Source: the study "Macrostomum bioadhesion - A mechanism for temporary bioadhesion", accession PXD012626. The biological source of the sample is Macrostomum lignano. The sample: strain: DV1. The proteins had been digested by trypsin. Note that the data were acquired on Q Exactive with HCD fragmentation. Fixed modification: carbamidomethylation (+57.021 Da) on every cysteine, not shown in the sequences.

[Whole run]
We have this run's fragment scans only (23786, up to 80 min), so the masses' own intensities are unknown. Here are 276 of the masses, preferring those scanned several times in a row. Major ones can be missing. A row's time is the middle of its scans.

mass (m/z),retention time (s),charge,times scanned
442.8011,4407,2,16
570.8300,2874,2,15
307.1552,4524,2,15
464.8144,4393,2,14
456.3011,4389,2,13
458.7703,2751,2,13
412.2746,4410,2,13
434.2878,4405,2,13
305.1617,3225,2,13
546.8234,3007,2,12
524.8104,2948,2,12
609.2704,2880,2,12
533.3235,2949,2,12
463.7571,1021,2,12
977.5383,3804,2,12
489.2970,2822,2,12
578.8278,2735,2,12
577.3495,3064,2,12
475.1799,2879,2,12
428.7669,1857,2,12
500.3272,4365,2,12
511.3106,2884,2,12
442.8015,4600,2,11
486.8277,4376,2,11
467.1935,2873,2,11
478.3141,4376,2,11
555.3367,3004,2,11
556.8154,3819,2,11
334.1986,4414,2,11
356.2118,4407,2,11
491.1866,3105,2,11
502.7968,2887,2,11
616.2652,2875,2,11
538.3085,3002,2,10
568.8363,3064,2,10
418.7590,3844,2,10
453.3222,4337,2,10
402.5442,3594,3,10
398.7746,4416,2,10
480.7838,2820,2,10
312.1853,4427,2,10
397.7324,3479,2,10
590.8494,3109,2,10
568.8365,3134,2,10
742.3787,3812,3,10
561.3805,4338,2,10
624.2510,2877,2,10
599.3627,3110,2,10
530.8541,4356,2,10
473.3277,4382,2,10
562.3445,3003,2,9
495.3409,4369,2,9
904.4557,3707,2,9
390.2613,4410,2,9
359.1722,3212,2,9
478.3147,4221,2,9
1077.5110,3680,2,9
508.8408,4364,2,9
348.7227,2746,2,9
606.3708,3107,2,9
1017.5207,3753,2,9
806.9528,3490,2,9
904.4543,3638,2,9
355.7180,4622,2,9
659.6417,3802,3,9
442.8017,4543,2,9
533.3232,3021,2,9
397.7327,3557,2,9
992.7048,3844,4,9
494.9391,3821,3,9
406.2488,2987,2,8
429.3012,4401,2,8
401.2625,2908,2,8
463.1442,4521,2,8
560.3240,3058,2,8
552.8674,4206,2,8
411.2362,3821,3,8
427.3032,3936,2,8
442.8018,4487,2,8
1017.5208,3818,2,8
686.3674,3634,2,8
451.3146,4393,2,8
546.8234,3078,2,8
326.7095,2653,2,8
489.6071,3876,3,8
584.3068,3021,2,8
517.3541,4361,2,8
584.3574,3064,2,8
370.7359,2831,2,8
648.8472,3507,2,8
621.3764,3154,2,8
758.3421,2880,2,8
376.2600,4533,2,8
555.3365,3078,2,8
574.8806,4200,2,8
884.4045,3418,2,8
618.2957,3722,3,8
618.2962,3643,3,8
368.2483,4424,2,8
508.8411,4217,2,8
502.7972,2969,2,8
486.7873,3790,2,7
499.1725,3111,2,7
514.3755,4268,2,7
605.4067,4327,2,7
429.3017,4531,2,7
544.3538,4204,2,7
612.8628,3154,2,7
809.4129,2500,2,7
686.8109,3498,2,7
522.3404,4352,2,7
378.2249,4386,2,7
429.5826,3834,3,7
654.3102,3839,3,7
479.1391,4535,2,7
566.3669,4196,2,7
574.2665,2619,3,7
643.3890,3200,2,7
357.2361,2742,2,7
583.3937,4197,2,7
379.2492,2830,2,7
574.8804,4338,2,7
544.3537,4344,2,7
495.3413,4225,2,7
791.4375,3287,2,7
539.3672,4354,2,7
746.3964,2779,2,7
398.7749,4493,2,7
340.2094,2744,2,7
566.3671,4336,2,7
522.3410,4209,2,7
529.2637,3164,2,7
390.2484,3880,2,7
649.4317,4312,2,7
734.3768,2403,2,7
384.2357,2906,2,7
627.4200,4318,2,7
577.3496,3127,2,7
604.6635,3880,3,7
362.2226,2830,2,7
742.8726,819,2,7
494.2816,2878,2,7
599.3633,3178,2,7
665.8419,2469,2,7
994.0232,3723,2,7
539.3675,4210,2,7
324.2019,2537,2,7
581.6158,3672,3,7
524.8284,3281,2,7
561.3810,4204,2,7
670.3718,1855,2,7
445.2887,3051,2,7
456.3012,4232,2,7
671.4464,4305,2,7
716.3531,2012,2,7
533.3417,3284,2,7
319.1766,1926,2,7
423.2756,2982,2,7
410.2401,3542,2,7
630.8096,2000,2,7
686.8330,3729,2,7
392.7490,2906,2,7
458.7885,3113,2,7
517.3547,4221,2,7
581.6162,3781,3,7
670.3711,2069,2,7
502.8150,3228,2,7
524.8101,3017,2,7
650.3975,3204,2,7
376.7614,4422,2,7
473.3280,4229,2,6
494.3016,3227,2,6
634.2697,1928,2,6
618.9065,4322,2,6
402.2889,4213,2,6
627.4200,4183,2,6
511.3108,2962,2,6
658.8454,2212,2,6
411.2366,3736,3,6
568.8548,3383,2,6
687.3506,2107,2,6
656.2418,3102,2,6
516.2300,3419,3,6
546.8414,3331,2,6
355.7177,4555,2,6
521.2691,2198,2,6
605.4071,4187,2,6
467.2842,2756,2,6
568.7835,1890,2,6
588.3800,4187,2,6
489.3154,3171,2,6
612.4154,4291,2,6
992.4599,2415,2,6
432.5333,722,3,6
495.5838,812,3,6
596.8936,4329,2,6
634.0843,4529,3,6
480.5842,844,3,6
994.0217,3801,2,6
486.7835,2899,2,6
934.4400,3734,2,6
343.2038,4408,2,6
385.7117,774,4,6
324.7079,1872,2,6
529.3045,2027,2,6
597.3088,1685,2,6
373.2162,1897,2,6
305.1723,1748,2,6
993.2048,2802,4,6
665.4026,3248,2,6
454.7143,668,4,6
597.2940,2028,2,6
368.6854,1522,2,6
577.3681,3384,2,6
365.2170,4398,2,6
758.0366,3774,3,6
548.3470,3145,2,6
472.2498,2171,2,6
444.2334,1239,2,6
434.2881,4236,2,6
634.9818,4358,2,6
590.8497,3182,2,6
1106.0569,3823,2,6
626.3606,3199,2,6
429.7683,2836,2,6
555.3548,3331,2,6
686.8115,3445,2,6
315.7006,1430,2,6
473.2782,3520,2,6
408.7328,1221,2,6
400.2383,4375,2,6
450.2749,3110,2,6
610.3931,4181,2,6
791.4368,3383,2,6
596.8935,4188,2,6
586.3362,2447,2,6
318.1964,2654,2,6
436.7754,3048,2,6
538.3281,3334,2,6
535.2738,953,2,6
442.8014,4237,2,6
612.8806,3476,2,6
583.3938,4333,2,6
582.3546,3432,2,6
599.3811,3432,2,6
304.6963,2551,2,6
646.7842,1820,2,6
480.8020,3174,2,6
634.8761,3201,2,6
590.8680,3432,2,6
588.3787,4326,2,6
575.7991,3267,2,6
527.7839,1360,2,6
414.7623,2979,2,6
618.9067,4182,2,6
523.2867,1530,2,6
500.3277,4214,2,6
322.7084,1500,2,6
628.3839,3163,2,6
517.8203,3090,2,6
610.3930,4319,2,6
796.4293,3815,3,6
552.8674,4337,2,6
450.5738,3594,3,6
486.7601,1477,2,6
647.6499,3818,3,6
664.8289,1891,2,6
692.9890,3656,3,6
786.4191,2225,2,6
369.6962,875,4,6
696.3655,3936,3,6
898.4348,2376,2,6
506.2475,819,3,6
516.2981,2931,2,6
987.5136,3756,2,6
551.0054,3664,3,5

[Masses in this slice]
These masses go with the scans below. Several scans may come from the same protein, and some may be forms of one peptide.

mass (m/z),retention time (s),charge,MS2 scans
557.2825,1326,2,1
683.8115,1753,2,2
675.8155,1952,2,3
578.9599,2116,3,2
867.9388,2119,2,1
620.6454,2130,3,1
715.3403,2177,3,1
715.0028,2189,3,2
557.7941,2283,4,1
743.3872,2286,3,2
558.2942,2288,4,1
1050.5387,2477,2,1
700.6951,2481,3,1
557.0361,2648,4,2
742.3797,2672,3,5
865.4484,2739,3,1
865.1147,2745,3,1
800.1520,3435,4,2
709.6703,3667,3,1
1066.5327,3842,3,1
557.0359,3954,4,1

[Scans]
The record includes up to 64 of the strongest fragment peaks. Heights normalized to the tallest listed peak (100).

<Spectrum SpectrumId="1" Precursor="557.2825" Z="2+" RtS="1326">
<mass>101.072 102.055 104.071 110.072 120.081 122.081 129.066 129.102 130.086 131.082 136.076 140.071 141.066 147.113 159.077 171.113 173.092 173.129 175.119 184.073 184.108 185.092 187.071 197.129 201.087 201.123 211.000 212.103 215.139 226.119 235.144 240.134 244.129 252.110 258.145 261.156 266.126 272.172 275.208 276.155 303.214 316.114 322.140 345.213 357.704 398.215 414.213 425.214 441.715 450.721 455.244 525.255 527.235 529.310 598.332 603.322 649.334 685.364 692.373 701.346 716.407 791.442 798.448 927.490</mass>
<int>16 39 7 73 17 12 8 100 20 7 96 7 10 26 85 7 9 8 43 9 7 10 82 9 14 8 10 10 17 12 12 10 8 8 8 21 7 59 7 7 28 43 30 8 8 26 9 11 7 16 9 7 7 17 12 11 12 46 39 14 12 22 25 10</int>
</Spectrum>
Ion assignments:
  147.11 y1 +K
  261.16 y2 +N
  398.22 y3 +H
  598.33 y5 +SL
  685.36 y6 +S
  798.45 y7 +L
  927.49 y8 +E
  187.07 b2 +DA
  316.11 b3 +E
  129.10 y1-H2O
  130.09 y1-NH3
  244.13 y2-NH3
  455.24 y8-H2O++
  159.08 a2
  425.21 SSLH internal
  102.06 Imm-E
  110.07 Imm-H
Best match: DAELSSLHNK
Assignment confidence: 99%
From: Myosin heavy chain (BOX15_Mlig030327g1, A0A267EE99)
Likely co-fragmented peptide: TGYVYKEPR (2+), giving y1 175.12, y2 272.17, b3 322.14, y4 529.31, y5 692.37, y6 791.44

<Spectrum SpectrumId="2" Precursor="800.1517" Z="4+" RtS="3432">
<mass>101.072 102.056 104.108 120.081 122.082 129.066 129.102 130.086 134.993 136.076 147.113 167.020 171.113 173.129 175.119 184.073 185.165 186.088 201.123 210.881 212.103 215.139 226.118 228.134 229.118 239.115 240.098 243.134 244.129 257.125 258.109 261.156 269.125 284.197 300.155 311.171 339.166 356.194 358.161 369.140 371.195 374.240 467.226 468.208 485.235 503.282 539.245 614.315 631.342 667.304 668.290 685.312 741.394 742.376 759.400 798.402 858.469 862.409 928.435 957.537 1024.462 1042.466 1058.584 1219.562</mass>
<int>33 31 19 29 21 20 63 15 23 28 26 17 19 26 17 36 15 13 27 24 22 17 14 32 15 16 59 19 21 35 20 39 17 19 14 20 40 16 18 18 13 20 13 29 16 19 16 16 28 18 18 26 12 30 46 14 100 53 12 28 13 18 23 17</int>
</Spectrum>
Ion assignments:
  147.11 y1 +K
  261.16 y2 +N
  374.24 y3 +L
  503.28 y4 +E
  631.34 y5 +Q
  759.40 y6 +Q
  858.47 y7 +V
  957.54 y8 +V
  1058.58 y9 +T
  257.13 b2 +QQ
  356.19 b3 +V
  485.24 b4 +E
  685.31 b6 +AE
  798.40 b7 +L
  1042.47 b9 +ED
  129.10 y1-H2O
  130.09 y1-NH3
  244.13 y2-NH3
  614.32 y5-NH3
  741.39 y6-H2O
  742.38 y6-NH3
  371.20 y6-H2O++
  239.12 b2-H2O
  240.10 b2-NH3
  339.17 b3-NH3
  467.23 b4-H2O
  468.21 b4-NH3
  539.25 b5-NH3
  667.30 b6-H2O
  668.29 b6-NH3
  1024.46 b9-H2O
  101.07 a1
  129.07 GA internal
  171.11 VA internal
  173.13 TV-CO internal
  186.09 QG internal
  201.12 TV internal
  215.14 EL-CO internal
  228.13 QV internal
  229.12 VE internal
  243.13 EL internal
  258.11 EQ internal
  300.16 VEA internal
  358.16 LED internal
  102.06 Imm-E
Best match: QQVEAELEDVADKLEEQGGATVVQQELNK
Assignment confidence: 99%
From: Myosin heavy chain (BOX15_Mlig030327g1, A0A267EE99)

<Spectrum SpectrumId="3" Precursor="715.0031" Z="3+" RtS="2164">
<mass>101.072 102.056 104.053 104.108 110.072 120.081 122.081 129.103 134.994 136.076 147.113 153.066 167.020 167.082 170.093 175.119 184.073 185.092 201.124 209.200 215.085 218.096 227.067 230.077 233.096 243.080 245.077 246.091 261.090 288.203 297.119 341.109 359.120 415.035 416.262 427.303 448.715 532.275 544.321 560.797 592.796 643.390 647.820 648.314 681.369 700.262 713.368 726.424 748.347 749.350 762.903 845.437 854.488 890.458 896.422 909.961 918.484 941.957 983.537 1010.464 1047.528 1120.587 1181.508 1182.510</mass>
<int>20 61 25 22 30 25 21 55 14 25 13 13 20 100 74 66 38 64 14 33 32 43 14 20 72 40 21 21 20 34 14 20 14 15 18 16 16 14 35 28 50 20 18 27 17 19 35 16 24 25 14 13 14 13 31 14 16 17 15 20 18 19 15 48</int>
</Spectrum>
Ion assignments:
  175.12 y1 +R
  288.20 y2 +L
  416.26 y3 +Q
  544.32 y4 +Q
  643.39 y5 +V
  918.48 y7 +QM(ox)
  1047.53 y8 +E
  592.80 y9++ +H
  713.37 y11++ +LQ
  762.90 y12++ +V
  941.96 y15++ +EDN
  261.09 b2 +EM
  726.42 y6-CH4SO
  854.49 y7-CH4SO
  1120.59 y9-CH4SO
  560.80 y9-CH4SO++
  647.82 y10-H2O++
  648.31 y10-NH3++
  681.37 y11-CH4SO++
  909.96 y15-CH4SO++
  243.08 b2-H2O
  700.26 b6-H2O
  102.06 a1
  233.10 a2
  341.11 EDN-H2O internal
  359.12 EDN internal
  101.07 Imm-Q
  104.05 Imm-M
  110.07 Imm-H
Best match: EMEDNVLQHEQM(ox)VQQLR
Assignment confidence: 99%
From: Myosin heavy chain (BOX15_Mlig030327g1, A0A267EE99)

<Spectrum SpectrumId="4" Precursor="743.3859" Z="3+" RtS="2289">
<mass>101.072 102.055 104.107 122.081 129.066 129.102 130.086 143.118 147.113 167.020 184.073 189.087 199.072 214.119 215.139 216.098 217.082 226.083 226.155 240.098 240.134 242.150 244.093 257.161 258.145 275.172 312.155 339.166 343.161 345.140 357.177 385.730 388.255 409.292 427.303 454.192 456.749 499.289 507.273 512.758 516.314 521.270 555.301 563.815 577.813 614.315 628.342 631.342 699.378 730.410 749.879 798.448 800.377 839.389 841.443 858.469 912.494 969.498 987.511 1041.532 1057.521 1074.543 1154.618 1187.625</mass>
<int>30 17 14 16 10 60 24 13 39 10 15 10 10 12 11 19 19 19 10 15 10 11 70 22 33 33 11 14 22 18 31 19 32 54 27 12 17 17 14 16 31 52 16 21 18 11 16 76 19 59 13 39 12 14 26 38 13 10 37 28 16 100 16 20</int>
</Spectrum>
Ion assignments:
  147.11 y1 +K
  275.17 y2 +Q
  388.26 y3 +L
  516.31 y4 +Q
  631.34 y5 +D
  730.41 y6 +V
  858.47 y7 +Q
  987.51 y8 +E
  1074.54 y9 +S
  1187.63 y10 +L
  129.10 b2++ +KK
  257.16 b4++ +QQ
  628.34 b5 +D
  699.38 b6 +A
  798.45 b7 +V
  912.49 b8 +N
  456.75 b8++
  1041.53 b9 +E
  521.27 b9++
  1154.62 b10 +L
  577.81 b10++
  749.88 b13++ +SEQ
  130.09 y1-NH3
  258.15 y2-NH3
  499.29 y4-NH3
  614.32 y5-NH3
  841.44 y7-NH3
  969.50 y8-H2O
  1057.52 y9-NH3
  512.76 b9-NH3++
  189.09 SE-CO internal
  199.07 SE-H2O internal
  214.12 VN internal
  216.10 QD-CO internal
  217.08 SE internal
  242.15 QL internal
  244.09 QD internal
  339.17 NEL-H2O internal
  343.16 VNE internal
  345.14 SEQ internal
  357.18 NEL internal
  101.07 Imm-Q
  102.06 Imm-E
Best match: KKQQDAVNELSEQVDQLQK
Assignment confidence: 90%
From: Myosin heavy chain (BOX15_Mlig030327g1, A0A267EE99)

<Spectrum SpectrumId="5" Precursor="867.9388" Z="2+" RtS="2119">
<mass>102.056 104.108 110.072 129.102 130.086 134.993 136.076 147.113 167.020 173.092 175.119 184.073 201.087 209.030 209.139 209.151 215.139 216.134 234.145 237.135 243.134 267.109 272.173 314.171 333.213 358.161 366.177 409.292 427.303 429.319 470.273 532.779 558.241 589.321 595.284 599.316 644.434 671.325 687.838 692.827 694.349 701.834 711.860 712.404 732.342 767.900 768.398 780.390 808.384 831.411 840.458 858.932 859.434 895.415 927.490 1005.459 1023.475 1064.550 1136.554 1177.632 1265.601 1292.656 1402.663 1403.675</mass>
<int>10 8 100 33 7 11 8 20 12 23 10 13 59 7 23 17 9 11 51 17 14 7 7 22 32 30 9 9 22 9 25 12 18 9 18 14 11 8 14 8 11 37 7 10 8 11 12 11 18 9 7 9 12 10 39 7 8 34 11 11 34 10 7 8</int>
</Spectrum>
Ion assignments:
  147.11 y1 +K
  234.15 y2 +S
  333.21 y3 +V
  470.27 y4 +H
  599.32 y5 +E
  712.40 y6 +L
  840.46 y7 +Q
  927.49 y8 +S
  1064.55 y9 +H
  532.78 y9++
  1177.63 y10 +L
  589.32 y10++
  1292.66 y11 +D
  767.90 y13++ +LE
  201.09 b2 +AE
  314.17 b3 +L
  558.24 b5 +ED
  671.33 b6 +L
  808.38 b7 +H
  895.42 b8 +S
  1023.48 b9 +Q
  1136.55 b10 +L
  1265.60 b11 +E
  1402.66 b12 +H
  701.83 b12++
  129.10 y1-H2O
  130.09 y1-NH3
  216.13 y2-H2O
  1005.46 b9-H2O
  692.83 b12-H2O++
  173.09 a2
  780.39 a7
  858.93 precursor-H2O++
  209.14 HV-CO internal
  215.14 EL-CO internal
  237.14 HV internal
  243.13 EL internal
  267.11 EH internal
  358.16 LED internal
  366.18 DLH internal
  102.06 Imm-E
  110.07 Imm-H
  768.40 y13++ isotope
  859.43 precursor-H2O++ isotope
  1403.68 b12 isotope
Best match: AELEDLHSQLEHVSK
Assignment confidence: 99%
From: Myosin heavy chain (BOX15_Mlig030327g1, A0A267EE99)

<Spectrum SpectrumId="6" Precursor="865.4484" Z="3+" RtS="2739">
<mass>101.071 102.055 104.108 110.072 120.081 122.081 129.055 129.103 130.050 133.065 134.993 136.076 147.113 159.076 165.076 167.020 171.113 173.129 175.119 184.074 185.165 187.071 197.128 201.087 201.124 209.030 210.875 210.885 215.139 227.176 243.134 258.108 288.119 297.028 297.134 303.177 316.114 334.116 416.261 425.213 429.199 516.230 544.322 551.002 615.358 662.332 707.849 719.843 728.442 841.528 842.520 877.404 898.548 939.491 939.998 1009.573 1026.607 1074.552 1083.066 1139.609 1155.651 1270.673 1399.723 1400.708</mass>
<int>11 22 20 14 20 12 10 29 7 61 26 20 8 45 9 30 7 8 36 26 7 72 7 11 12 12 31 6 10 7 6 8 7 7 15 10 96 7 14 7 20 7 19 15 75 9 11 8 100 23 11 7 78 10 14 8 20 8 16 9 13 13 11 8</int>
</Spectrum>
Ion assignments:
  175.12 y1 +R
  303.18 y2 +Q
  416.26 y3 +L
  544.32 y4 +Q
  615.36 y5 +A
  728.44 y6 +I
  841.53 y7 +I
  898.55 y8 +G
  1026.61 y9 +Q
  1155.65 y10 +E
  1270.67 y11 +D
  1399.72 y12 +E
  939.49 y16++
  1083.07 y19++ +SSL
  1139.61 y20++ +L
  187.07 b2 +DA
  316.11 b3 +E
  429.20 b4 +L
  516.23 b5 +S
  662.33 b12++
  719.84 b13++ +D
  1009.57 y9-NH3
  1074.55 y19-NH3++
  159.08 a2
  288.12 a3
  171.11 GI internal
  173.13 LS-CO internal
  201.09 AE internal
  201.12 LS internal
  215.14 EL-CO internal
  227.18 II internal
  243.13 EL internal
  258.11 EQ internal
  425.21 SSLH internal
  101.07 Imm-Q
  102.06 Imm-E
  110.07 Imm-H
  940.00 y16++ isotope
Best match: DAELSSLHNKVEDEQGIIAQLQR isolated at M+1
Assignment confidence: 99%
From: Myosin heavy chain (BOX15_Mlig030327g1, A0A267EE99)

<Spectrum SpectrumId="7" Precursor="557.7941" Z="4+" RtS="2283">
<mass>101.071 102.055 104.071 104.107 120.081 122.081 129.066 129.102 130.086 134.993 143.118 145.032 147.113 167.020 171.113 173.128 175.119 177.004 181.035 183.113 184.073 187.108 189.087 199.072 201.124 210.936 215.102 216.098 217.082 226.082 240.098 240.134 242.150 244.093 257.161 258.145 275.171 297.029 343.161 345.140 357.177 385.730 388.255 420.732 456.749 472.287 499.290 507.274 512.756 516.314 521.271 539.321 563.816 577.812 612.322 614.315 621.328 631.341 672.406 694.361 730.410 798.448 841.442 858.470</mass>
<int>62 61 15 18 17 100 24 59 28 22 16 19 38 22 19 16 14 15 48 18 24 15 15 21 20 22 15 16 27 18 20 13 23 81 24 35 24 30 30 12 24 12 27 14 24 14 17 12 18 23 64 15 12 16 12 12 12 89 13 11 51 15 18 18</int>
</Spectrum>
The same neutral mass as scan 4, in a different charge state and at about the same time. Shared peaks include scan 4's b10++, y1, y2, y3, y4, y5, y6 and y7.
Ion assignments:
  147.11 y1 +K
  275.17 y2 +Q
  388.26 y3 +L
  516.31 y4 +Q
  631.34 y5 +D
  730.41 y6 +V
  858.47 y7 +Q
  129.10 b2++ +KK
  257.16 b4++ +QQ
  798.45 b7 +DAV
  456.75 b8++ +N
  521.27 b9++ +E
  577.81 b10++ +L
  621.33 b11++ +S
  130.09 y1-NH3
  258.15 y2-NH3
  499.29 y4-NH3
  841.44 y7-NH3
  420.73 y7-H2O++
  512.76 b9-NH3++
  612.32 b11-H2O++
  343.16 VNE internal
  345.14 SEQ internal
  357.18 NEL internal
  101.07 Imm-Q
  102.06 Imm-E
Best match: KKQQDAVNELSEQVDQLQK
Assignment confidence: 99%
From: Myosin heavy chain (BOX15_Mlig030327g1, A0A267EE99)

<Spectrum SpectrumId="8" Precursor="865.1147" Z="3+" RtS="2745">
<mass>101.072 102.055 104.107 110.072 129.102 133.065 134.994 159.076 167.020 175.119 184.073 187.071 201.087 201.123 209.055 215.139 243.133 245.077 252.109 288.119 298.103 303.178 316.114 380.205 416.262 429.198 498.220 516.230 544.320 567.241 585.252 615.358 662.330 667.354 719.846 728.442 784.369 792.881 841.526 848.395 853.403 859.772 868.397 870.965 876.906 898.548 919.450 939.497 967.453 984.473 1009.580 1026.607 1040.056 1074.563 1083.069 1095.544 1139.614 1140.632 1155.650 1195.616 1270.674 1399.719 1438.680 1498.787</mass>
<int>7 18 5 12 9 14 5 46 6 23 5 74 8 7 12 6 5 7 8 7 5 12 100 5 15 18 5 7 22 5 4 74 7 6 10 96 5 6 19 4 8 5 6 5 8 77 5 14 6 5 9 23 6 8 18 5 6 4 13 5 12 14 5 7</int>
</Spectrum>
Ion assignments:
  175.12 y1 +R
  303.18 y2 +Q
  416.26 y3 +L
  544.32 y4 +Q
  615.36 y5 +A
  728.44 y6 +I
  841.53 y7 +I
  898.55 y8 +G
  1026.61 y9 +Q
  1155.65 y10 +E
  1270.67 y11 +D
  1399.72 y12 +E
  1498.79 y13 +V
  870.97 y15++ +NK
  939.50 y16++ +H
  1083.07 y19++ +SSL
  1139.61 y20++ +L
  187.07 b2 +DA
  316.11 b3 +E
  429.20 b4 +L
  516.23 b5 +S
  853.40 b8 +SLH
  967.45 b9 +N
  1095.54 b10 +K
  662.33 b12++ +VE
  1438.68 b13 +D
  719.85 b13++
  784.37 b14++ +E
  848.40 b15++ +Q
  876.91 b16++ +G
  1009.58 y9-NH3
  1074.56 y19-NH3++
  1195.62 y21-NH3++
  298.10 b3-H2O
  498.22 b5-H2O
  585.25 b6-H2O
  868.40 b16-NH3++
  159.08 a2
  288.12 a3
  201.09 AE internal
  201.12 LS internal
  215.14 EL-CO internal
  243.13 EL internal
  245.08 ED internal
  252.11 HN internal
  380.21 HNK internal
  101.07 Imm-Q
  102.06 Imm-E
  110.07 Imm-H
Best match: DAELSSLHNKVEDEQGIIAQLQR
Assignment confidence: 99%
From: Myosin heavy chain (BOX15_Mlig030327g1, A0A267EE99)

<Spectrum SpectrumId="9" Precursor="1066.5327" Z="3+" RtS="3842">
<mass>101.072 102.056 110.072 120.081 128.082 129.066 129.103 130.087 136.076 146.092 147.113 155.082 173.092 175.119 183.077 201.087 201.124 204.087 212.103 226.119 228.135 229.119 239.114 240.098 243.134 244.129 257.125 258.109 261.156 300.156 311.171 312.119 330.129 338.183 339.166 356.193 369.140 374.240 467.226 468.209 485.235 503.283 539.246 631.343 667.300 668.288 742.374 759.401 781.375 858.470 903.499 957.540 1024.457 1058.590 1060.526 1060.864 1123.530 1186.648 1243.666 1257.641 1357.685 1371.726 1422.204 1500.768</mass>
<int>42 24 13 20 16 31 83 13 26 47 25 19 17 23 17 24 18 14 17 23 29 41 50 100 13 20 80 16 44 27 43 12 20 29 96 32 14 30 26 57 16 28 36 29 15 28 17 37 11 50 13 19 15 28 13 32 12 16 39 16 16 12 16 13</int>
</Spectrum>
The same neutral mass as scan 2, at another charge, but 7 min later. The peaks in common include that scan's y2, y3, y4, y5, y6, y7, y8 and y9.
Ion assignments:
  147.11 y1 +K
  261.16 y2 +N
  374.24 y3 +L
  503.28 y4 +E
  631.34 y5 +Q
  759.40 y6 +Q
  858.47 y7 +V
  957.54 y8 +V
  1058.59 y9 +T
  1186.65 y11 +GA
  1243.67 y12 +G
  1371.73 y13 +Q
  1500.77 y14 +E
  257.13 b2 +QQ
  356.19 b3 +V
  485.24 b4 +E
  129.10 y1-H2O
  130.09 y1-NH3
  244.13 y2-NH3
  742.37 y6-NH3
  239.11 b2-H2O
  240.10 b2-NH3
  338.18 b3-H2O
  339.17 b3-NH3
  467.23 b4-H2O
  468.21 b4-NH3
  539.25 b5-NH3
  667.30 b6-H2O
  668.29 b6-NH3
  781.38 b7-NH3
  1024.46 b9-H2O
  1123.53 b10-H2O
  101.07 a1
  1060.53 precursor-H2O+++
  1060.86 precursor-NH3+++
  129.07 GA internal
  155.08 AT-H2O internal
  173.09 AT internal
  183.08 EA-H2O internal
  201.09 EA internal
  201.12 TV internal
  228.14 QV internal
  229.12 VE internal
  243.13 EL internal
  258.11 EQ internal
  300.16 VEA internal
  312.12 EAE-H2O internal
  330.13 EAE internal
  102.06 Imm-E
Best match: QQVEAELEDVADKLEEQGGATVVQQELNK
Assignment confidence: 99%
From: Myosin heavy chain (BOX15_Mlig030327g1, A0A267EE99)

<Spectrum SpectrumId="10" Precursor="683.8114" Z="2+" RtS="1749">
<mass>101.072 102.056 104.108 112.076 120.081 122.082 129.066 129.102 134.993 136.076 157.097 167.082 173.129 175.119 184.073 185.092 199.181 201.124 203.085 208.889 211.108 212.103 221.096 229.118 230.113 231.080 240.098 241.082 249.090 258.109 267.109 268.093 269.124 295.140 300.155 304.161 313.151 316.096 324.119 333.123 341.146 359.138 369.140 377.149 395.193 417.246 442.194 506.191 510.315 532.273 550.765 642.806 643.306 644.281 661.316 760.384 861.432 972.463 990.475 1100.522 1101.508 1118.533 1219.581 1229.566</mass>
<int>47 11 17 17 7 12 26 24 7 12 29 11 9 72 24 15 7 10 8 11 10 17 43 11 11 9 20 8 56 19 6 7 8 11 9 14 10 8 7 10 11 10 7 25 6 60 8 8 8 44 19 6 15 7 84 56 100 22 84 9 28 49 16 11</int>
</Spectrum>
Ion assignments:
  175.12 y1 +R
  304.16 y2 +E
  417.25 y3 +L
  532.27 y4 +D
  661.32 y5 +E
  760.38 y6 +V
  861.43 y7 +T
  990.48 y8 +E
  1118.53 y9 +Q
  1219.58 y10 +T
  249.09 b2 +M(ox)T
  377.15 b3 +Q
  506.19 b4 +E
  643.31 y5-H2O
  972.46 y8-H2O
  1100.52 y9-H2O
  1101.51 y9-NH3
  550.77 y9-H2O++
  185.09 b2-CH4SO
  231.08 b2-H2O
  313.15 b3-CH4SO
  359.14 b3-H2O
  442.19 b4-CH4SO
  221.10 a2
  173.13 TV-CO internal
  201.12 TV internal
  211.11 VE-H2O internal
  212.10 TQ-H2O internal
  229.12 VE internal
  230.11 TQ internal
  240.10 QE-H2O internal
  258.11 QE internal
  101.07 Imm-Q
  102.06 Imm-E
Best match: M(ox)TQETVEDLER
Assignment confidence: 99%
From: Myosin heavy chain (BOX15_Mlig030327g1, A0A267EE99)

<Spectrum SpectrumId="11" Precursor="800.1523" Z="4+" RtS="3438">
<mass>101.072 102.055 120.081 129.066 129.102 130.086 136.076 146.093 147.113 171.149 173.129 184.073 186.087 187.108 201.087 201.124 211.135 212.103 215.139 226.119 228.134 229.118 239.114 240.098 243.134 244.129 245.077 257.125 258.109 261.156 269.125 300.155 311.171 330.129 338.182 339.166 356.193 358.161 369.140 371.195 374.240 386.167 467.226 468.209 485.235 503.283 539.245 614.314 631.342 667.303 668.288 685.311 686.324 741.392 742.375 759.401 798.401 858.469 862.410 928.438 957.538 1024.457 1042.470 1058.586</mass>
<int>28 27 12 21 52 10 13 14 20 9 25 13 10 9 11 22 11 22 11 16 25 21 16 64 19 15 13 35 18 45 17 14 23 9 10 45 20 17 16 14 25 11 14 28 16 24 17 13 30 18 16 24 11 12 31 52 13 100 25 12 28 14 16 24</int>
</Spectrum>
The same precursor as scan 2 and at about the same time. The peaks in common include scan 2's y2, y3, y4, y5, y6, y7, y8 and y9.
Ion assignments:
  147.11 y1 +K
  261.16 y2 +N
  374.24 y3 +L
  503.28 y4 +E
  631.34 y5 +Q
  759.40 y6 +Q
  858.47 y7 +V
  957.54 y8 +V
  1058.59 y9 +T
  257.13 b2 +QQ
  356.19 b3 +V
  485.24 b4 +E
  685.31 b6 +AE
  798.40 b7 +L
  1042.47 b9 +ED
  129.10 y1-H2O
  130.09 y1-NH3
  244.13 y2-NH3
  614.31 y5-NH3
  741.39 y6-H2O
  742.38 y6-NH3
  371.20 y6-H2O++
  239.11 b2-H2O
  240.10 b2-NH3
  338.18 b3-H2O
  339.17 b3-NH3
  467.23 b4-H2O
  468.21 b4-NH3
  539.25 b5-NH3
  667.30 b6-H2O
  668.29 b6-NH3
  1024.46 b9-H2O
  101.07 a1
  129.07 GA internal
  173.13 TV-CO internal
  186.09 QG internal
  201.09 EA internal
  201.12 TV internal
  215.14 EL-CO internal
  228.13 QV internal
  229.12 VE internal
  243.13 EL internal
  245.08 ED internal
  258.11 EQ internal
  300.16 VEA internal
  330.13 EAE internal
  358.16 LED internal
  386.17 QQE internal
  102.06 Imm-E
Best match: QQVEAELEDVADKLEEQGGATVVQQELNK
Assignment confidence: 99%
From: Myosin heavy chain (BOX15_Mlig030327g1, A0A267EE99)

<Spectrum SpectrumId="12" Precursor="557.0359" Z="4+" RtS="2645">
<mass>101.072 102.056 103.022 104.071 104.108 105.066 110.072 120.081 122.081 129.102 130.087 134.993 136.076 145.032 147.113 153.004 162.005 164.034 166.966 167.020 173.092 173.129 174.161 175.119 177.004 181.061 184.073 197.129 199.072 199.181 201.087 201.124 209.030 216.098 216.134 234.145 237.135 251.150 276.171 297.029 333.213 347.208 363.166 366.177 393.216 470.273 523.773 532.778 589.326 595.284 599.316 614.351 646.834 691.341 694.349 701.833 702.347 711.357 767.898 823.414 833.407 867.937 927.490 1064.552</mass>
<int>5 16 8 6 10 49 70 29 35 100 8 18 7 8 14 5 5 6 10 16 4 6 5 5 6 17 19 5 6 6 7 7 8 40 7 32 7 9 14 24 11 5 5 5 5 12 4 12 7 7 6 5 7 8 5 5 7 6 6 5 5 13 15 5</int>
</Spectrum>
Against scan 5, the neutral mass is about 490.25 Da heavier. Recurring here: that scan's y3, y4, y5, y8, y9, y9++, y10++ and y13++. Moved by the same mass: scan 5's b2 to 691.34 (b6 here).
Ion assignments:
  147.11 y1 +K
  234.15 y2 +S
  333.21 y3 +V
  470.27 y4 +H
  599.32 y5 +E
  927.49 y8 +SQL
  1064.55 y9 +H
  532.78 y9++
  589.33 y10++ +L
  393.22 y10+++
  646.83 y11++ +D
  711.36 y12++ +E
  767.90 y13++ +L
  867.94 y15++ +AE
  216.10 b2 +SQ
  363.17 b3 +F
  691.34 b6 +KAE
  129.10 y1-H2O
  130.09 y1-NH3
  216.13 y2-H2O
  523.77 y9-H2O++
  702.35 y12-H2O++
  823.41 y14-H2O++
  199.07 b2-NH3
  173.09 AE-CO internal
  201.09 AE internal
  237.14 HV internal
  251.15 LH internal
  276.17 FK internal
  347.21 FKA internal
  366.18 DLH internal
  101.07 Imm-Q
  102.06 Imm-E
  110.07 Imm-H
  120.08 Imm-F
Best match: SQFKAELEDLHSQLEHVSK
Assignment confidence: 99%
From: Myosin heavy chain (BOX15_Mlig030327g1, A0A267EE99)

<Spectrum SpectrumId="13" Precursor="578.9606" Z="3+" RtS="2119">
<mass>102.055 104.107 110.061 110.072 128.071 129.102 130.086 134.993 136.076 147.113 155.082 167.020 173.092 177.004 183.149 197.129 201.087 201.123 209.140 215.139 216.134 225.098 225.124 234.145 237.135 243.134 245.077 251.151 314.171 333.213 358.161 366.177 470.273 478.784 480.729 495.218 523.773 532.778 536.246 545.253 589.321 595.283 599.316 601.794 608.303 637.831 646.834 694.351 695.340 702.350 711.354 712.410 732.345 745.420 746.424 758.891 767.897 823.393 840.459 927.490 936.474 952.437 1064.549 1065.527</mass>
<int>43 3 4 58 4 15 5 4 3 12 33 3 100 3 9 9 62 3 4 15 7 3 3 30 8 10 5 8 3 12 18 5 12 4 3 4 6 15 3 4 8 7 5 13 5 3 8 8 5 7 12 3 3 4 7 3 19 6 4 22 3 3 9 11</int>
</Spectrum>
Same neutral mass as scan 5, in a different charge state and at about the same time. The peaks in common include that scan's y4, y5, y7, y8, y9, y9++, y10++ and y13++.
Ion assignments:
  147.11 y1 +K
  234.15 y2 +S
  333.21 y3 +V
  470.27 y4 +H
  599.32 y5 +E
  840.46 y7 +QL
  927.49 y8 +S
  1064.55 y9 +H
  532.78 y9++
  589.32 y10++ +L
  646.83 y11++ +D
  711.35 y12++ +E
  767.90 y13++ +L
  201.09 b2 +AE
  314.17 b3 +L
  129.10 y1-H2O
  130.09 y1-NH3
  216.13 y2-H2O
  523.77 y9-H2O++
  637.83 y11-H2O++
  702.35 y12-H2O++
  758.89 y13-H2O++
  173.09 a2
  209.14 HV-CO internal
  215.14 EL-CO internal
  225.10 HS internal
  225.12 EL-H2O internal
  237.14 HV internal
  243.13 EL internal
  245.08 ED internal
  251.15 LH internal
  358.16 LED internal
  366.18 DLH internal
  495.22 EDLH internal
  102.06 Imm-E
  110.07 Imm-H
Best match: AELEDLHSQLEHVSK
Assignment confidence: 99%
From: Myosin heavy chain (BOX15_Mlig030327g1, A0A267EE99)

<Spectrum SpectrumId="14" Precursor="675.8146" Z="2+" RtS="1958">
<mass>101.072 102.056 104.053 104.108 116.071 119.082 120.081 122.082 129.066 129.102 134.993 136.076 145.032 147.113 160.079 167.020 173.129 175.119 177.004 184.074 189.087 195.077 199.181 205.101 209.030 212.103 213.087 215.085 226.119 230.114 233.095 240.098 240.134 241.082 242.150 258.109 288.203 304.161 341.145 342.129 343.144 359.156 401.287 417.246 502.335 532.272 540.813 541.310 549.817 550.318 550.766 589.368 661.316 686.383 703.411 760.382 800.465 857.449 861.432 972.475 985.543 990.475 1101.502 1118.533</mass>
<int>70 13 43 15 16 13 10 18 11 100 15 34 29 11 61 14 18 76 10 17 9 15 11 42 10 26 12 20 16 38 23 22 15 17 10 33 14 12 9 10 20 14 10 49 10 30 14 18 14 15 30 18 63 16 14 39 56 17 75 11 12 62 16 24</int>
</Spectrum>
Compared with scan 10, this peptide measures about 15.99 Da lighter. The peaks in common include that scan's y2, y3, y4, y5, y6, y7, y8 and y9. Moved by the same mass: that scan's b2 to 233.10.
Ion assignments:
  175.12 y1 +R
  304.16 y2 +E
  417.25 y3 +L
  532.27 y4 +D
  661.32 y5 +E
  760.38 y6 +V
  861.43 y7 +T
  990.48 y8 +E
  1118.53 y9 +Q
  233.10 b2 +MT
  1101.50 y9-NH3
  550.77 y9-H2O++
  215.09 b2-H2O
  343.14 b3-H2O
  205.10 a2
  341.15 TQE-H2O internal
  359.16 TQE internal
  101.07 Imm-Q
  102.06 Imm-E
  104.05 Imm-M
Best match: MTQETVEDLER
Assignment confidence: 99%
From: Myosin heavy chain (BOX15_Mlig030327g1, A0A267EE99)

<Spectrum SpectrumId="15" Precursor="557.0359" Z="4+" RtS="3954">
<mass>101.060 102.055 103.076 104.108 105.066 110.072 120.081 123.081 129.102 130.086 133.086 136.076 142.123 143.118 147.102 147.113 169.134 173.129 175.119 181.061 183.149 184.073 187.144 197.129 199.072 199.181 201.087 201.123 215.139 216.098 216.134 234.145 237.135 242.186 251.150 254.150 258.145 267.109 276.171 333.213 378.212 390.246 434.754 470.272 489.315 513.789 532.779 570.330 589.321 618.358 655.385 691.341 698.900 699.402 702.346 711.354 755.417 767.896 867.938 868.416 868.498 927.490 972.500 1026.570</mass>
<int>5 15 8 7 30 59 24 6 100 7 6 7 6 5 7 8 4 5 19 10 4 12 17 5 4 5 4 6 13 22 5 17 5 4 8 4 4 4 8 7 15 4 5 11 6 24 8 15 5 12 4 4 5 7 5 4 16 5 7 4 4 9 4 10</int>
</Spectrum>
The same precursor as scan 12, but 22 min later. Shared peaks include scan 12's y3, y4, y8, y9++, y10++, y12++, y13++ and y15++.
Ion assignments:
  147.11 y1 +K
  234.15 y2 +S
  333.21 y3 +V
  470.27 y4 +H
  927.49 y8
  532.78 y9++ +H
  589.32 y10++ +L
  711.35 y12++ +ED
  767.90 y13++ +L
  867.94 y15++ +AE
  216.10 b2 +SQ
  691.34 b6
  129.10 y1-H2O
  130.09 y1-NH3
  216.13 y2-H2O
  702.35 y12-H2O++
  199.07 b2-NH3
  102.06 Imm-E
  110.07 Imm-H
  120.08 Imm-F
Best match: SQFKAELEDLHSQLEHVSK
Assignment confidence: 99%
From: Myosin heavy chain (BOX15_Mlig030327g1, A0A267EE99)
Likely co-fragmented peptide: LTLKNEESGLISALHEVSKR (4+), giving y1 175.12, b2 215.14, y3 390.25, y4 489.32, y5 618.36, b6 699.40, y6 755.42, y7 868.50, b9 972.50, y9 1026.57

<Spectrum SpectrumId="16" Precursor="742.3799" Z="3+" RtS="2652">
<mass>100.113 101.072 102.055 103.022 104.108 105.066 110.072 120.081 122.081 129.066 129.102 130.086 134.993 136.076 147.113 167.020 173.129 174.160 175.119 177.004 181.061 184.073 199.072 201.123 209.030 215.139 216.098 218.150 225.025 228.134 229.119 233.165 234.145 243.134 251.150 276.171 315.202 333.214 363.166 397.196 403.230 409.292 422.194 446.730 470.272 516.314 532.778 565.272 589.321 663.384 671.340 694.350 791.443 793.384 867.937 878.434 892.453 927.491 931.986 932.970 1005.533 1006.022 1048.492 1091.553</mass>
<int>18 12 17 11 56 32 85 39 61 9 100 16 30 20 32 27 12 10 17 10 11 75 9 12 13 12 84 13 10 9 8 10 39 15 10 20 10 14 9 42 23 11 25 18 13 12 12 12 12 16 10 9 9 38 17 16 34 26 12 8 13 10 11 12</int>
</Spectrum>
The same neutral mass as scan 12, in a different charge state and at about the same time. Shared peaks include that scan's y1, y2, y3, y4, y8, y9++, y10++ and y15++.
Ion assignments:
  147.11 y1 +K
  234.15 y2 +S
  333.21 y3 +V
  470.27 y4 +H
  927.49 y8
  532.78 y9++ +H
  589.32 y10++ +L
  867.94 y15++
  931.99 y16++ +K
  216.10 b2 +SQ
  363.17 b3 +F
  1048.49 b9
  878.43 b15++
  129.10 y1-H2O
  130.09 y1-NH3
  315.20 y3-H2O
  199.07 b2-NH3
  101.07 Imm-Q
  102.06 Imm-E
  110.07 Imm-H
  120.08 Imm-F
Best match: SQFKAELEDLHSQLEHVSK
Assignment confidence: 99%
From: Myosin heavy chain (BOX15_Mlig030327g1, A0A267EE99)

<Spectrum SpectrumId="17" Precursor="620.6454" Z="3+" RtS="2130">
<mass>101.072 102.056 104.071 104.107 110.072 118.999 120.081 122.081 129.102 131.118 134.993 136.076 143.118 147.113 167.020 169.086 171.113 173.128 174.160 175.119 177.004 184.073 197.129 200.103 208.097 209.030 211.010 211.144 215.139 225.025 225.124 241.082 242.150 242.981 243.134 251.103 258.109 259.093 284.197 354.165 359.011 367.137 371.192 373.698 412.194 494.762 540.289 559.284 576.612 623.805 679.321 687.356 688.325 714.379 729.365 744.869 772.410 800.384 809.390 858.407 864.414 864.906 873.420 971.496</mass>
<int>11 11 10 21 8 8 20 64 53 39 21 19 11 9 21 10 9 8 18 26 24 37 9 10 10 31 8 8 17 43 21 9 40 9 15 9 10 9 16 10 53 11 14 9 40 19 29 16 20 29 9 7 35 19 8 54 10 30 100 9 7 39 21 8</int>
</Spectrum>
Ion assignments:
  175.12 y1 +R
  373.70 y6++
  494.76 y8++ +LE
  559.28 y9++ +E
  623.81 y10++ +E
  688.33 y11++ +E
  744.87 y12++ +L
  809.39 y13++ +E
  873.42 y14++ +Q
  242.15 b2 +IQ
  371.19 b3 +E
  729.37 y6-NH3
  858.41 y7-NH3
  971.50 y8-NH3
  679.32 y11-H2O++
  800.38 y13-H2O++
  864.41 y14-H2O++
  864.91 y14-NH3++
  225.12 b2-NH3
  354.17 b3-NH3
  101.07 Imm-Q
  102.06 Imm-E
Best match: IQELEEELETERQGR isolated at M+1
Assignment confidence: 55%
Alternatives: IQELEEELESERQAR isolated at M+1, 45%
More than one peptide fits the precursor and some of the fragments.
From: Myosin heavy chain (BOX15_Mlig030327g1, A0A267EE99), if the peptide is right

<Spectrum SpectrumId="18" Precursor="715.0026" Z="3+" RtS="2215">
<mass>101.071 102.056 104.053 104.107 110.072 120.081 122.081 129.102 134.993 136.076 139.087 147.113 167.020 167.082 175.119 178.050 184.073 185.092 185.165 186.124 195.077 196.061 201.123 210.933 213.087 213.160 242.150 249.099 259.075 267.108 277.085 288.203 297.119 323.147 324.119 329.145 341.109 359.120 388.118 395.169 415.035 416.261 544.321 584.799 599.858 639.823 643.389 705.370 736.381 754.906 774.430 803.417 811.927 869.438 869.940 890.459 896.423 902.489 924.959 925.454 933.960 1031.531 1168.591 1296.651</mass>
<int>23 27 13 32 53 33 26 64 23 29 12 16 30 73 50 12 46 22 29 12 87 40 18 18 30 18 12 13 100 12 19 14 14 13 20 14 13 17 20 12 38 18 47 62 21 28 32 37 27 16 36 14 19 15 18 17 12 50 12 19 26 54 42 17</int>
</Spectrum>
Same precursor as scan 3. A modification may sit on another residue here, which would move the fragments between the two sites. Recurring here: scan 3's y1, y2, y3, y4 and y5.
Ion assignments:
  175.12 y1 +R
  288.20 y2 +L
  416.26 y3 +Q
  544.32 y4 +Q
  643.39 y5 +V
  774.43 y6 +M
  902.49 y7 +Q
  1031.53 y8 +E
  1168.59 y9 +H
  584.80 y9++
  1296.65 y10 +Q
  705.37 y11++ +L
  754.91 y12++ +V
  811.93 y13++ +N
  869.44 y14++ +D
  933.96 y15++ +E
  277.09 b2 +EM(ox)
  639.82 y10-H2O++
  803.42 y13-NH3++
  924.96 y15-H2O++
  925.45 y15-NH3++
  213.09 b2-CH4SO
  259.08 b2-H2O
  388.12 b3-H2O
  102.06 a1
  185.17 VL-CO internal
  213.16 VL internal
  242.15 LQ internal
  249.10 HE-H2O internal
  267.11 HE internal
  329.15 DNV internal
  341.11 EDN-H2O internal
  359.12 EDN internal
  395.17 QHE internal
  101.07 Imm-Q
  104.05 Imm-M
  110.07 Imm-H
  869.94 y14++ isotope
Best match: EM(ox)EDNVLQHEQMVQQLR
Assignment confidence: 99%
From: Myosin heavy chain (BOX15_Mlig030327g1, A0A267EE99)

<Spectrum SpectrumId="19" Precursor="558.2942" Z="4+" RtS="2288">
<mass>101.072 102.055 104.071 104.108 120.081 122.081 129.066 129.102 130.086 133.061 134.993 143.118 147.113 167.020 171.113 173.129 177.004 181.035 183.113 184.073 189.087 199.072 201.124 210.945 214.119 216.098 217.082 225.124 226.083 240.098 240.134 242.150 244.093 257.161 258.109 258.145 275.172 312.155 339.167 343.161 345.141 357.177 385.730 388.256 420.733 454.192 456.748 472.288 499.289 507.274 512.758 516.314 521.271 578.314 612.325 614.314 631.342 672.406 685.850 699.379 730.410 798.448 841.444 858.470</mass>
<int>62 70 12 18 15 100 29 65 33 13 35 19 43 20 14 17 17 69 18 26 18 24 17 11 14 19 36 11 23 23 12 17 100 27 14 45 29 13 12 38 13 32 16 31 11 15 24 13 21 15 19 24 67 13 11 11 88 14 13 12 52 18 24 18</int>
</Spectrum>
Ion assignments:
  147.11 y1 +K
  275.17 y2 +Q
  388.26 y3 +L
  516.31 y4 +Q
  631.34 y5 +D
  730.41 y6 +V
  858.47 y7 +Q
  129.10 b2++ +KK
  257.16 b4++ +QQ
  699.38 b6 +DA
  798.45 b7 +V
  456.75 b8++ +N
  521.27 b9++ +E
  685.85 b12++ +LSE
  130.09 y1-NH3
  258.15 y2-NH3
  499.29 y4-NH3
  841.44 y7-NH3
  420.73 y7-H2O++
  512.76 b9-NH3++
  612.33 b11-H2O++
  339.17 NEL-H2O internal
  343.16 VNE internal
  345.14 SEQ internal
  357.18 NEL internal
  101.07 Imm-Q
  102.06 Imm-E
Best match: KKQQDAVNELSEQVDQLQK isolated at M+2
Assignment confidence: 99%
From: Myosin heavy chain (BOX15_Mlig030327g1, A0A267EE99)

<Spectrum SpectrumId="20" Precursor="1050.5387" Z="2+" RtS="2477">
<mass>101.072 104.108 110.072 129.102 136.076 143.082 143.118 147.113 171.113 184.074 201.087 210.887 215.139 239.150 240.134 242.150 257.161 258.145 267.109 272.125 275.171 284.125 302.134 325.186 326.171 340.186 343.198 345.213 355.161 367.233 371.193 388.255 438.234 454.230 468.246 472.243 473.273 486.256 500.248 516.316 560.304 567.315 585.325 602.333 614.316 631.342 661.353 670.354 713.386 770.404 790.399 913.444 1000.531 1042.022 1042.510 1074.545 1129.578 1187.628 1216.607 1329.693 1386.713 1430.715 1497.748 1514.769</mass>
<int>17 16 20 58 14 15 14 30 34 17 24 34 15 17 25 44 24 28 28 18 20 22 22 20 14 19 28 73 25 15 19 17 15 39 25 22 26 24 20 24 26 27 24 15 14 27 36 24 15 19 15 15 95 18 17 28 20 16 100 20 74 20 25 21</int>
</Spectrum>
Relative to scan 4, the neutral mass is about 128.07 Da lighter. The peaks in common include scan 4's y1, y2, y3, y4, y5, y9 and y10. Shifted by that mass: scan 4's b9 to 913.44 (b8 here).
Ion assignments:
  147.11 y1 +K
  275.17 y2 +Q
  388.26 y3 +L
  516.32 y4 +Q
  631.34 y5 +D
  1074.55 y9
  1187.63 y10 +L
  1430.72 y12 +NE
  257.16 b2 +KQ
  500.25 b4 +QD
  670.35 b6 +AV
  913.44 b8 +NE
  129.10 y1-H2O
  258.15 y2-NH3
  614.32 y5-NH3
  713.39 y6-NH3
  239.15 b2-H2O
  240.13 b2-NH3
  1042.02 precursor-NH3++
  101.07 Imm-Q
Best match: KQQDAVNELSEQVDQLQK
Assignment confidence: 99%
From: Myosin heavy chain (BOX15_Mlig030327g1, A0A267EE99)
Likely co-fragmented peptide: VAAETLQGISEPLETSGAPTK (2+), giving b2 171.11, b3 242.15, y3 345.21, b4 371.19, b5 472.24, y5 473.27, y6 560.30, b6 585.33, y7 661.35, b8 770.40, y8 790.40, y10 1000.53, y11 1129.58, y12 1216.61, y13 1329.69, y14 1386.71, y15 1514.77

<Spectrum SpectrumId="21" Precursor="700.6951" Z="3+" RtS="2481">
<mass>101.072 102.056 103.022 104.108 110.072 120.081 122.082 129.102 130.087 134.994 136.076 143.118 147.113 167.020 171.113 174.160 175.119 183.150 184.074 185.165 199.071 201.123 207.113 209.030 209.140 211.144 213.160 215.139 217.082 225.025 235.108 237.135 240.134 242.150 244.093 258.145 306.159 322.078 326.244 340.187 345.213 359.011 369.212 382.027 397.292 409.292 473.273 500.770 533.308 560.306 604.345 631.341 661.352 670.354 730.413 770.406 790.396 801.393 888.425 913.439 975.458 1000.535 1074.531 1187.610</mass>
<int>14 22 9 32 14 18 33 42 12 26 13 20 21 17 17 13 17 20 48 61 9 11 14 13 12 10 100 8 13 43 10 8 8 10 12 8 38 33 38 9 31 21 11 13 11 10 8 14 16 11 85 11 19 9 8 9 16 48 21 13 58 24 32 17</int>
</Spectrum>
Same neutral mass as scan 20, at another charge and at about the same time. Shared peaks include that scan's b6, b8, y1 and y5.
Ion assignments:
  147.11 y1 +K
  631.34 y5
  730.41 y6 +V
  670.35 b6
  913.44 b8 +NE
  129.10 y1-H2O
  130.09 y1-NH3
  258.15 y2-NH3
  240.13 b2-NH3
  101.07 Imm-Q
  102.06 Imm-E
Best match: KQQDAVNELSEQVDQLQK
Assignment confidence: 90%
From: Myosin heavy chain (BOX15_Mlig030327g1, A0A267EE99)
Likely co-fragmented peptide: IVIVSSPSPVDMR (2+), giving y1 175.12, b2 213.16, y2 306.16, b3 326.24, y7 801.39, y8 888.43, y9 975.46, y10 1074.53, y11 1187.61

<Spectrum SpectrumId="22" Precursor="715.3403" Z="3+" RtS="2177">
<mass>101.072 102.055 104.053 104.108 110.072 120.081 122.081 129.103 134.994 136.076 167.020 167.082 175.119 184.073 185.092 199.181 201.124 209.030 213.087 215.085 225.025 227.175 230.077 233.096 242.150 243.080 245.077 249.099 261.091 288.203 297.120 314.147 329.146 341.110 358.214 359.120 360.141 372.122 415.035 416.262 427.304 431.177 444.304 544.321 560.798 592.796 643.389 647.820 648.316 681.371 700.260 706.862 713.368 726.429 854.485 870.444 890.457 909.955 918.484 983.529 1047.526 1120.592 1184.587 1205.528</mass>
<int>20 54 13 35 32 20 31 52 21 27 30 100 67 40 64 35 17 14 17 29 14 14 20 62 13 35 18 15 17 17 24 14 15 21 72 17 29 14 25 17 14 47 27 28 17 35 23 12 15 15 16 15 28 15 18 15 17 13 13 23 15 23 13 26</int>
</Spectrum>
Ion assignments:
  175.12 y1 +R
  288.20 y2 +L
  416.26 y3 +Q
  544.32 y4 +Q
  643.39 y5 +V
  918.48 y7 +QM(ox)
  1047.53 y8 +E
  1184.59 y9 +H
  592.80 y9++
  713.37 y11++ +LQ
  261.09 b2 +EM
  726.43 y6-CH4SO
  854.49 y7-CH4SO
  983.53 y8-CH4SO
  1120.59 y9-CH4SO
  560.80 y9-CH4SO++
  647.82 y10-H2O++
  648.32 y10-NH3++
  681.37 y11-CH4SO++
  243.08 b2-H2O
  372.12 b3-H2O
  700.26 b6-H2O
  102.06 a1
  233.10 a2
  329.15 DNV internal
  341.11 EDN-H2O internal
  359.12 EDN internal
  101.07 Imm-Q
  104.05 Imm-M
  110.07 Imm-H
Best match: EMEDNVLQHEQM(ox)VQQLR isolated at M+1
Assignment confidence: 99%
From: Myosin heavy chain (BOX15_Mlig030327g1, A0A267EE99)

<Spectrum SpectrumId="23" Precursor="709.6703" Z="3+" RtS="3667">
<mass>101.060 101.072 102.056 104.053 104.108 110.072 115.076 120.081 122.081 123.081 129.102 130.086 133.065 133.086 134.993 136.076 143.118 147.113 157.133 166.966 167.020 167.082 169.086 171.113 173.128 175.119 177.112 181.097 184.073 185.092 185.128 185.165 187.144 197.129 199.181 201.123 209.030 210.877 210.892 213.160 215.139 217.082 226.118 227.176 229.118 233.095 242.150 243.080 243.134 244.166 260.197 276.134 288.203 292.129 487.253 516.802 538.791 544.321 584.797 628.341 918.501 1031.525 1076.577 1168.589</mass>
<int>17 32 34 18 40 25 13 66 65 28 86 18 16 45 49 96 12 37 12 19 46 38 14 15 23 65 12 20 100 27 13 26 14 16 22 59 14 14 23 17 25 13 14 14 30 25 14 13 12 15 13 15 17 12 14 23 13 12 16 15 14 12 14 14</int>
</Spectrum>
Relative to scan 18, the neutral mass is about 16.00 Da lighter. Shared peaks include scan 18's y1, y2, y4, y8, y9 and y9++.
Ion assignments:
  175.12 y1 +R
  288.20 y2 +L
  544.32 y4 +QQ
  1031.53 y8
  1168.59 y9 +H
  584.80 y9++
  243.08 b2-H2O
  102.06 a1
  233.10 a2
  101.07 Imm-Q
  104.05 Imm-M
  110.07 Imm-H
Best match: EMEDNVLQHEQMVQQLR
Assignment confidence: 90%
From: Myosin heavy chain (BOX15_Mlig030327g1, A0A267EE99)

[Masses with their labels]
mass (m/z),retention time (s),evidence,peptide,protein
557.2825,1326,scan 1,DAELSSLHNK,Myosin heavy chain (A0A267EE99)
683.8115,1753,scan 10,M(ox)TQETVEDLER,Myosin heavy chain (A0A267EE99)
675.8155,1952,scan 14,MTQETVEDLER,Myosin heavy chain (A0A267EE99)
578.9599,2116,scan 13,AELEDLHSQLEHVSK,Myosin heavy chain (A0A267EE99)
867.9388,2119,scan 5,AELEDLHSQLEHVSK,Myosin heavy chain (A0A267EE99)
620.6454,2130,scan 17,IQELEEELETERQGR isolated at M+1 (uncertain),"Myosin heavy chain (A0A267EE99), if the peptide is right"
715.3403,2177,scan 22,EMEDNVLQHEQM(ox)VQQLR isolated at M+1,Myosin heavy chain (A0A267EE99)
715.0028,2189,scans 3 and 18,EM(ox)EDNVLQHEQMVQQLR,Myosin heavy chain (A0A267EE99)
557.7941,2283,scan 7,KKQQDAVNELSEQVDQLQK,Myosin heavy chain (A0A267EE99)
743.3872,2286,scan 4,KKQQDAVNELSEQVDQLQK,Myosin heavy chain (A0A267EE99)
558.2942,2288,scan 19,KKQQDAVNELSEQVDQLQK isolated at M+2,Myosin heavy chain (A0A267EE99)
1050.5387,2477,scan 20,KQQDAVNELSEQVDQLQK,Myosin heavy chain (A0A267EE99)
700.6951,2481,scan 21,KQQDAVNELSEQVDQLQK,Myosin heavy chain (A0A267EE99)
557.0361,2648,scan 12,SQFKAELEDLHSQLEHVSK,Myosin heavy chain (A0A267EE99)
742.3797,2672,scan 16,SQFKAELEDLHSQLEHVSK,Myosin heavy chain (A0A267EE99)
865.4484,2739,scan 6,DAELSSLHNKVEDEQGIIAQLQR isolated at M+1,Myosin heavy chain (A0A267EE99)
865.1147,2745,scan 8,DAELSSLHNKVEDEQGIIAQLQR,Myosin heavy chain (A0A267EE99)
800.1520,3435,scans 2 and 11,QQVEAELEDVADKLEEQGGATVVQQELNK,Myosin heavy chain (A0A267EE99)
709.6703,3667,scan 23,EMEDNVLQHEQMVQQLR,Myosin heavy chain (A0A267EE99)
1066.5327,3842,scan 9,QQVEAELEDVADKLEEQGGATVVQQELNK,Myosin heavy chain (A0A267EE99)
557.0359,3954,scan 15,SQFKAELEDLHSQLEHVSK,Myosin heavy chain (A0A267EE99)

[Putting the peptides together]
- Scans 1, 2, 3, 4, 5, 6, 7, 8, 9, 10, 11, 12, 13, 14, 15, 16, 18, 19, 20, 21, 22 and 23: 9 peptides of Myosin heavy chain (BOX15_Mlig030327g1, A0A267EE99). These scans cover residues 1058-1068, 1081-1103, 1134-1162, 1174-1209 and 1219-1237 of its 1943 residues. Scan 17 may belong here too.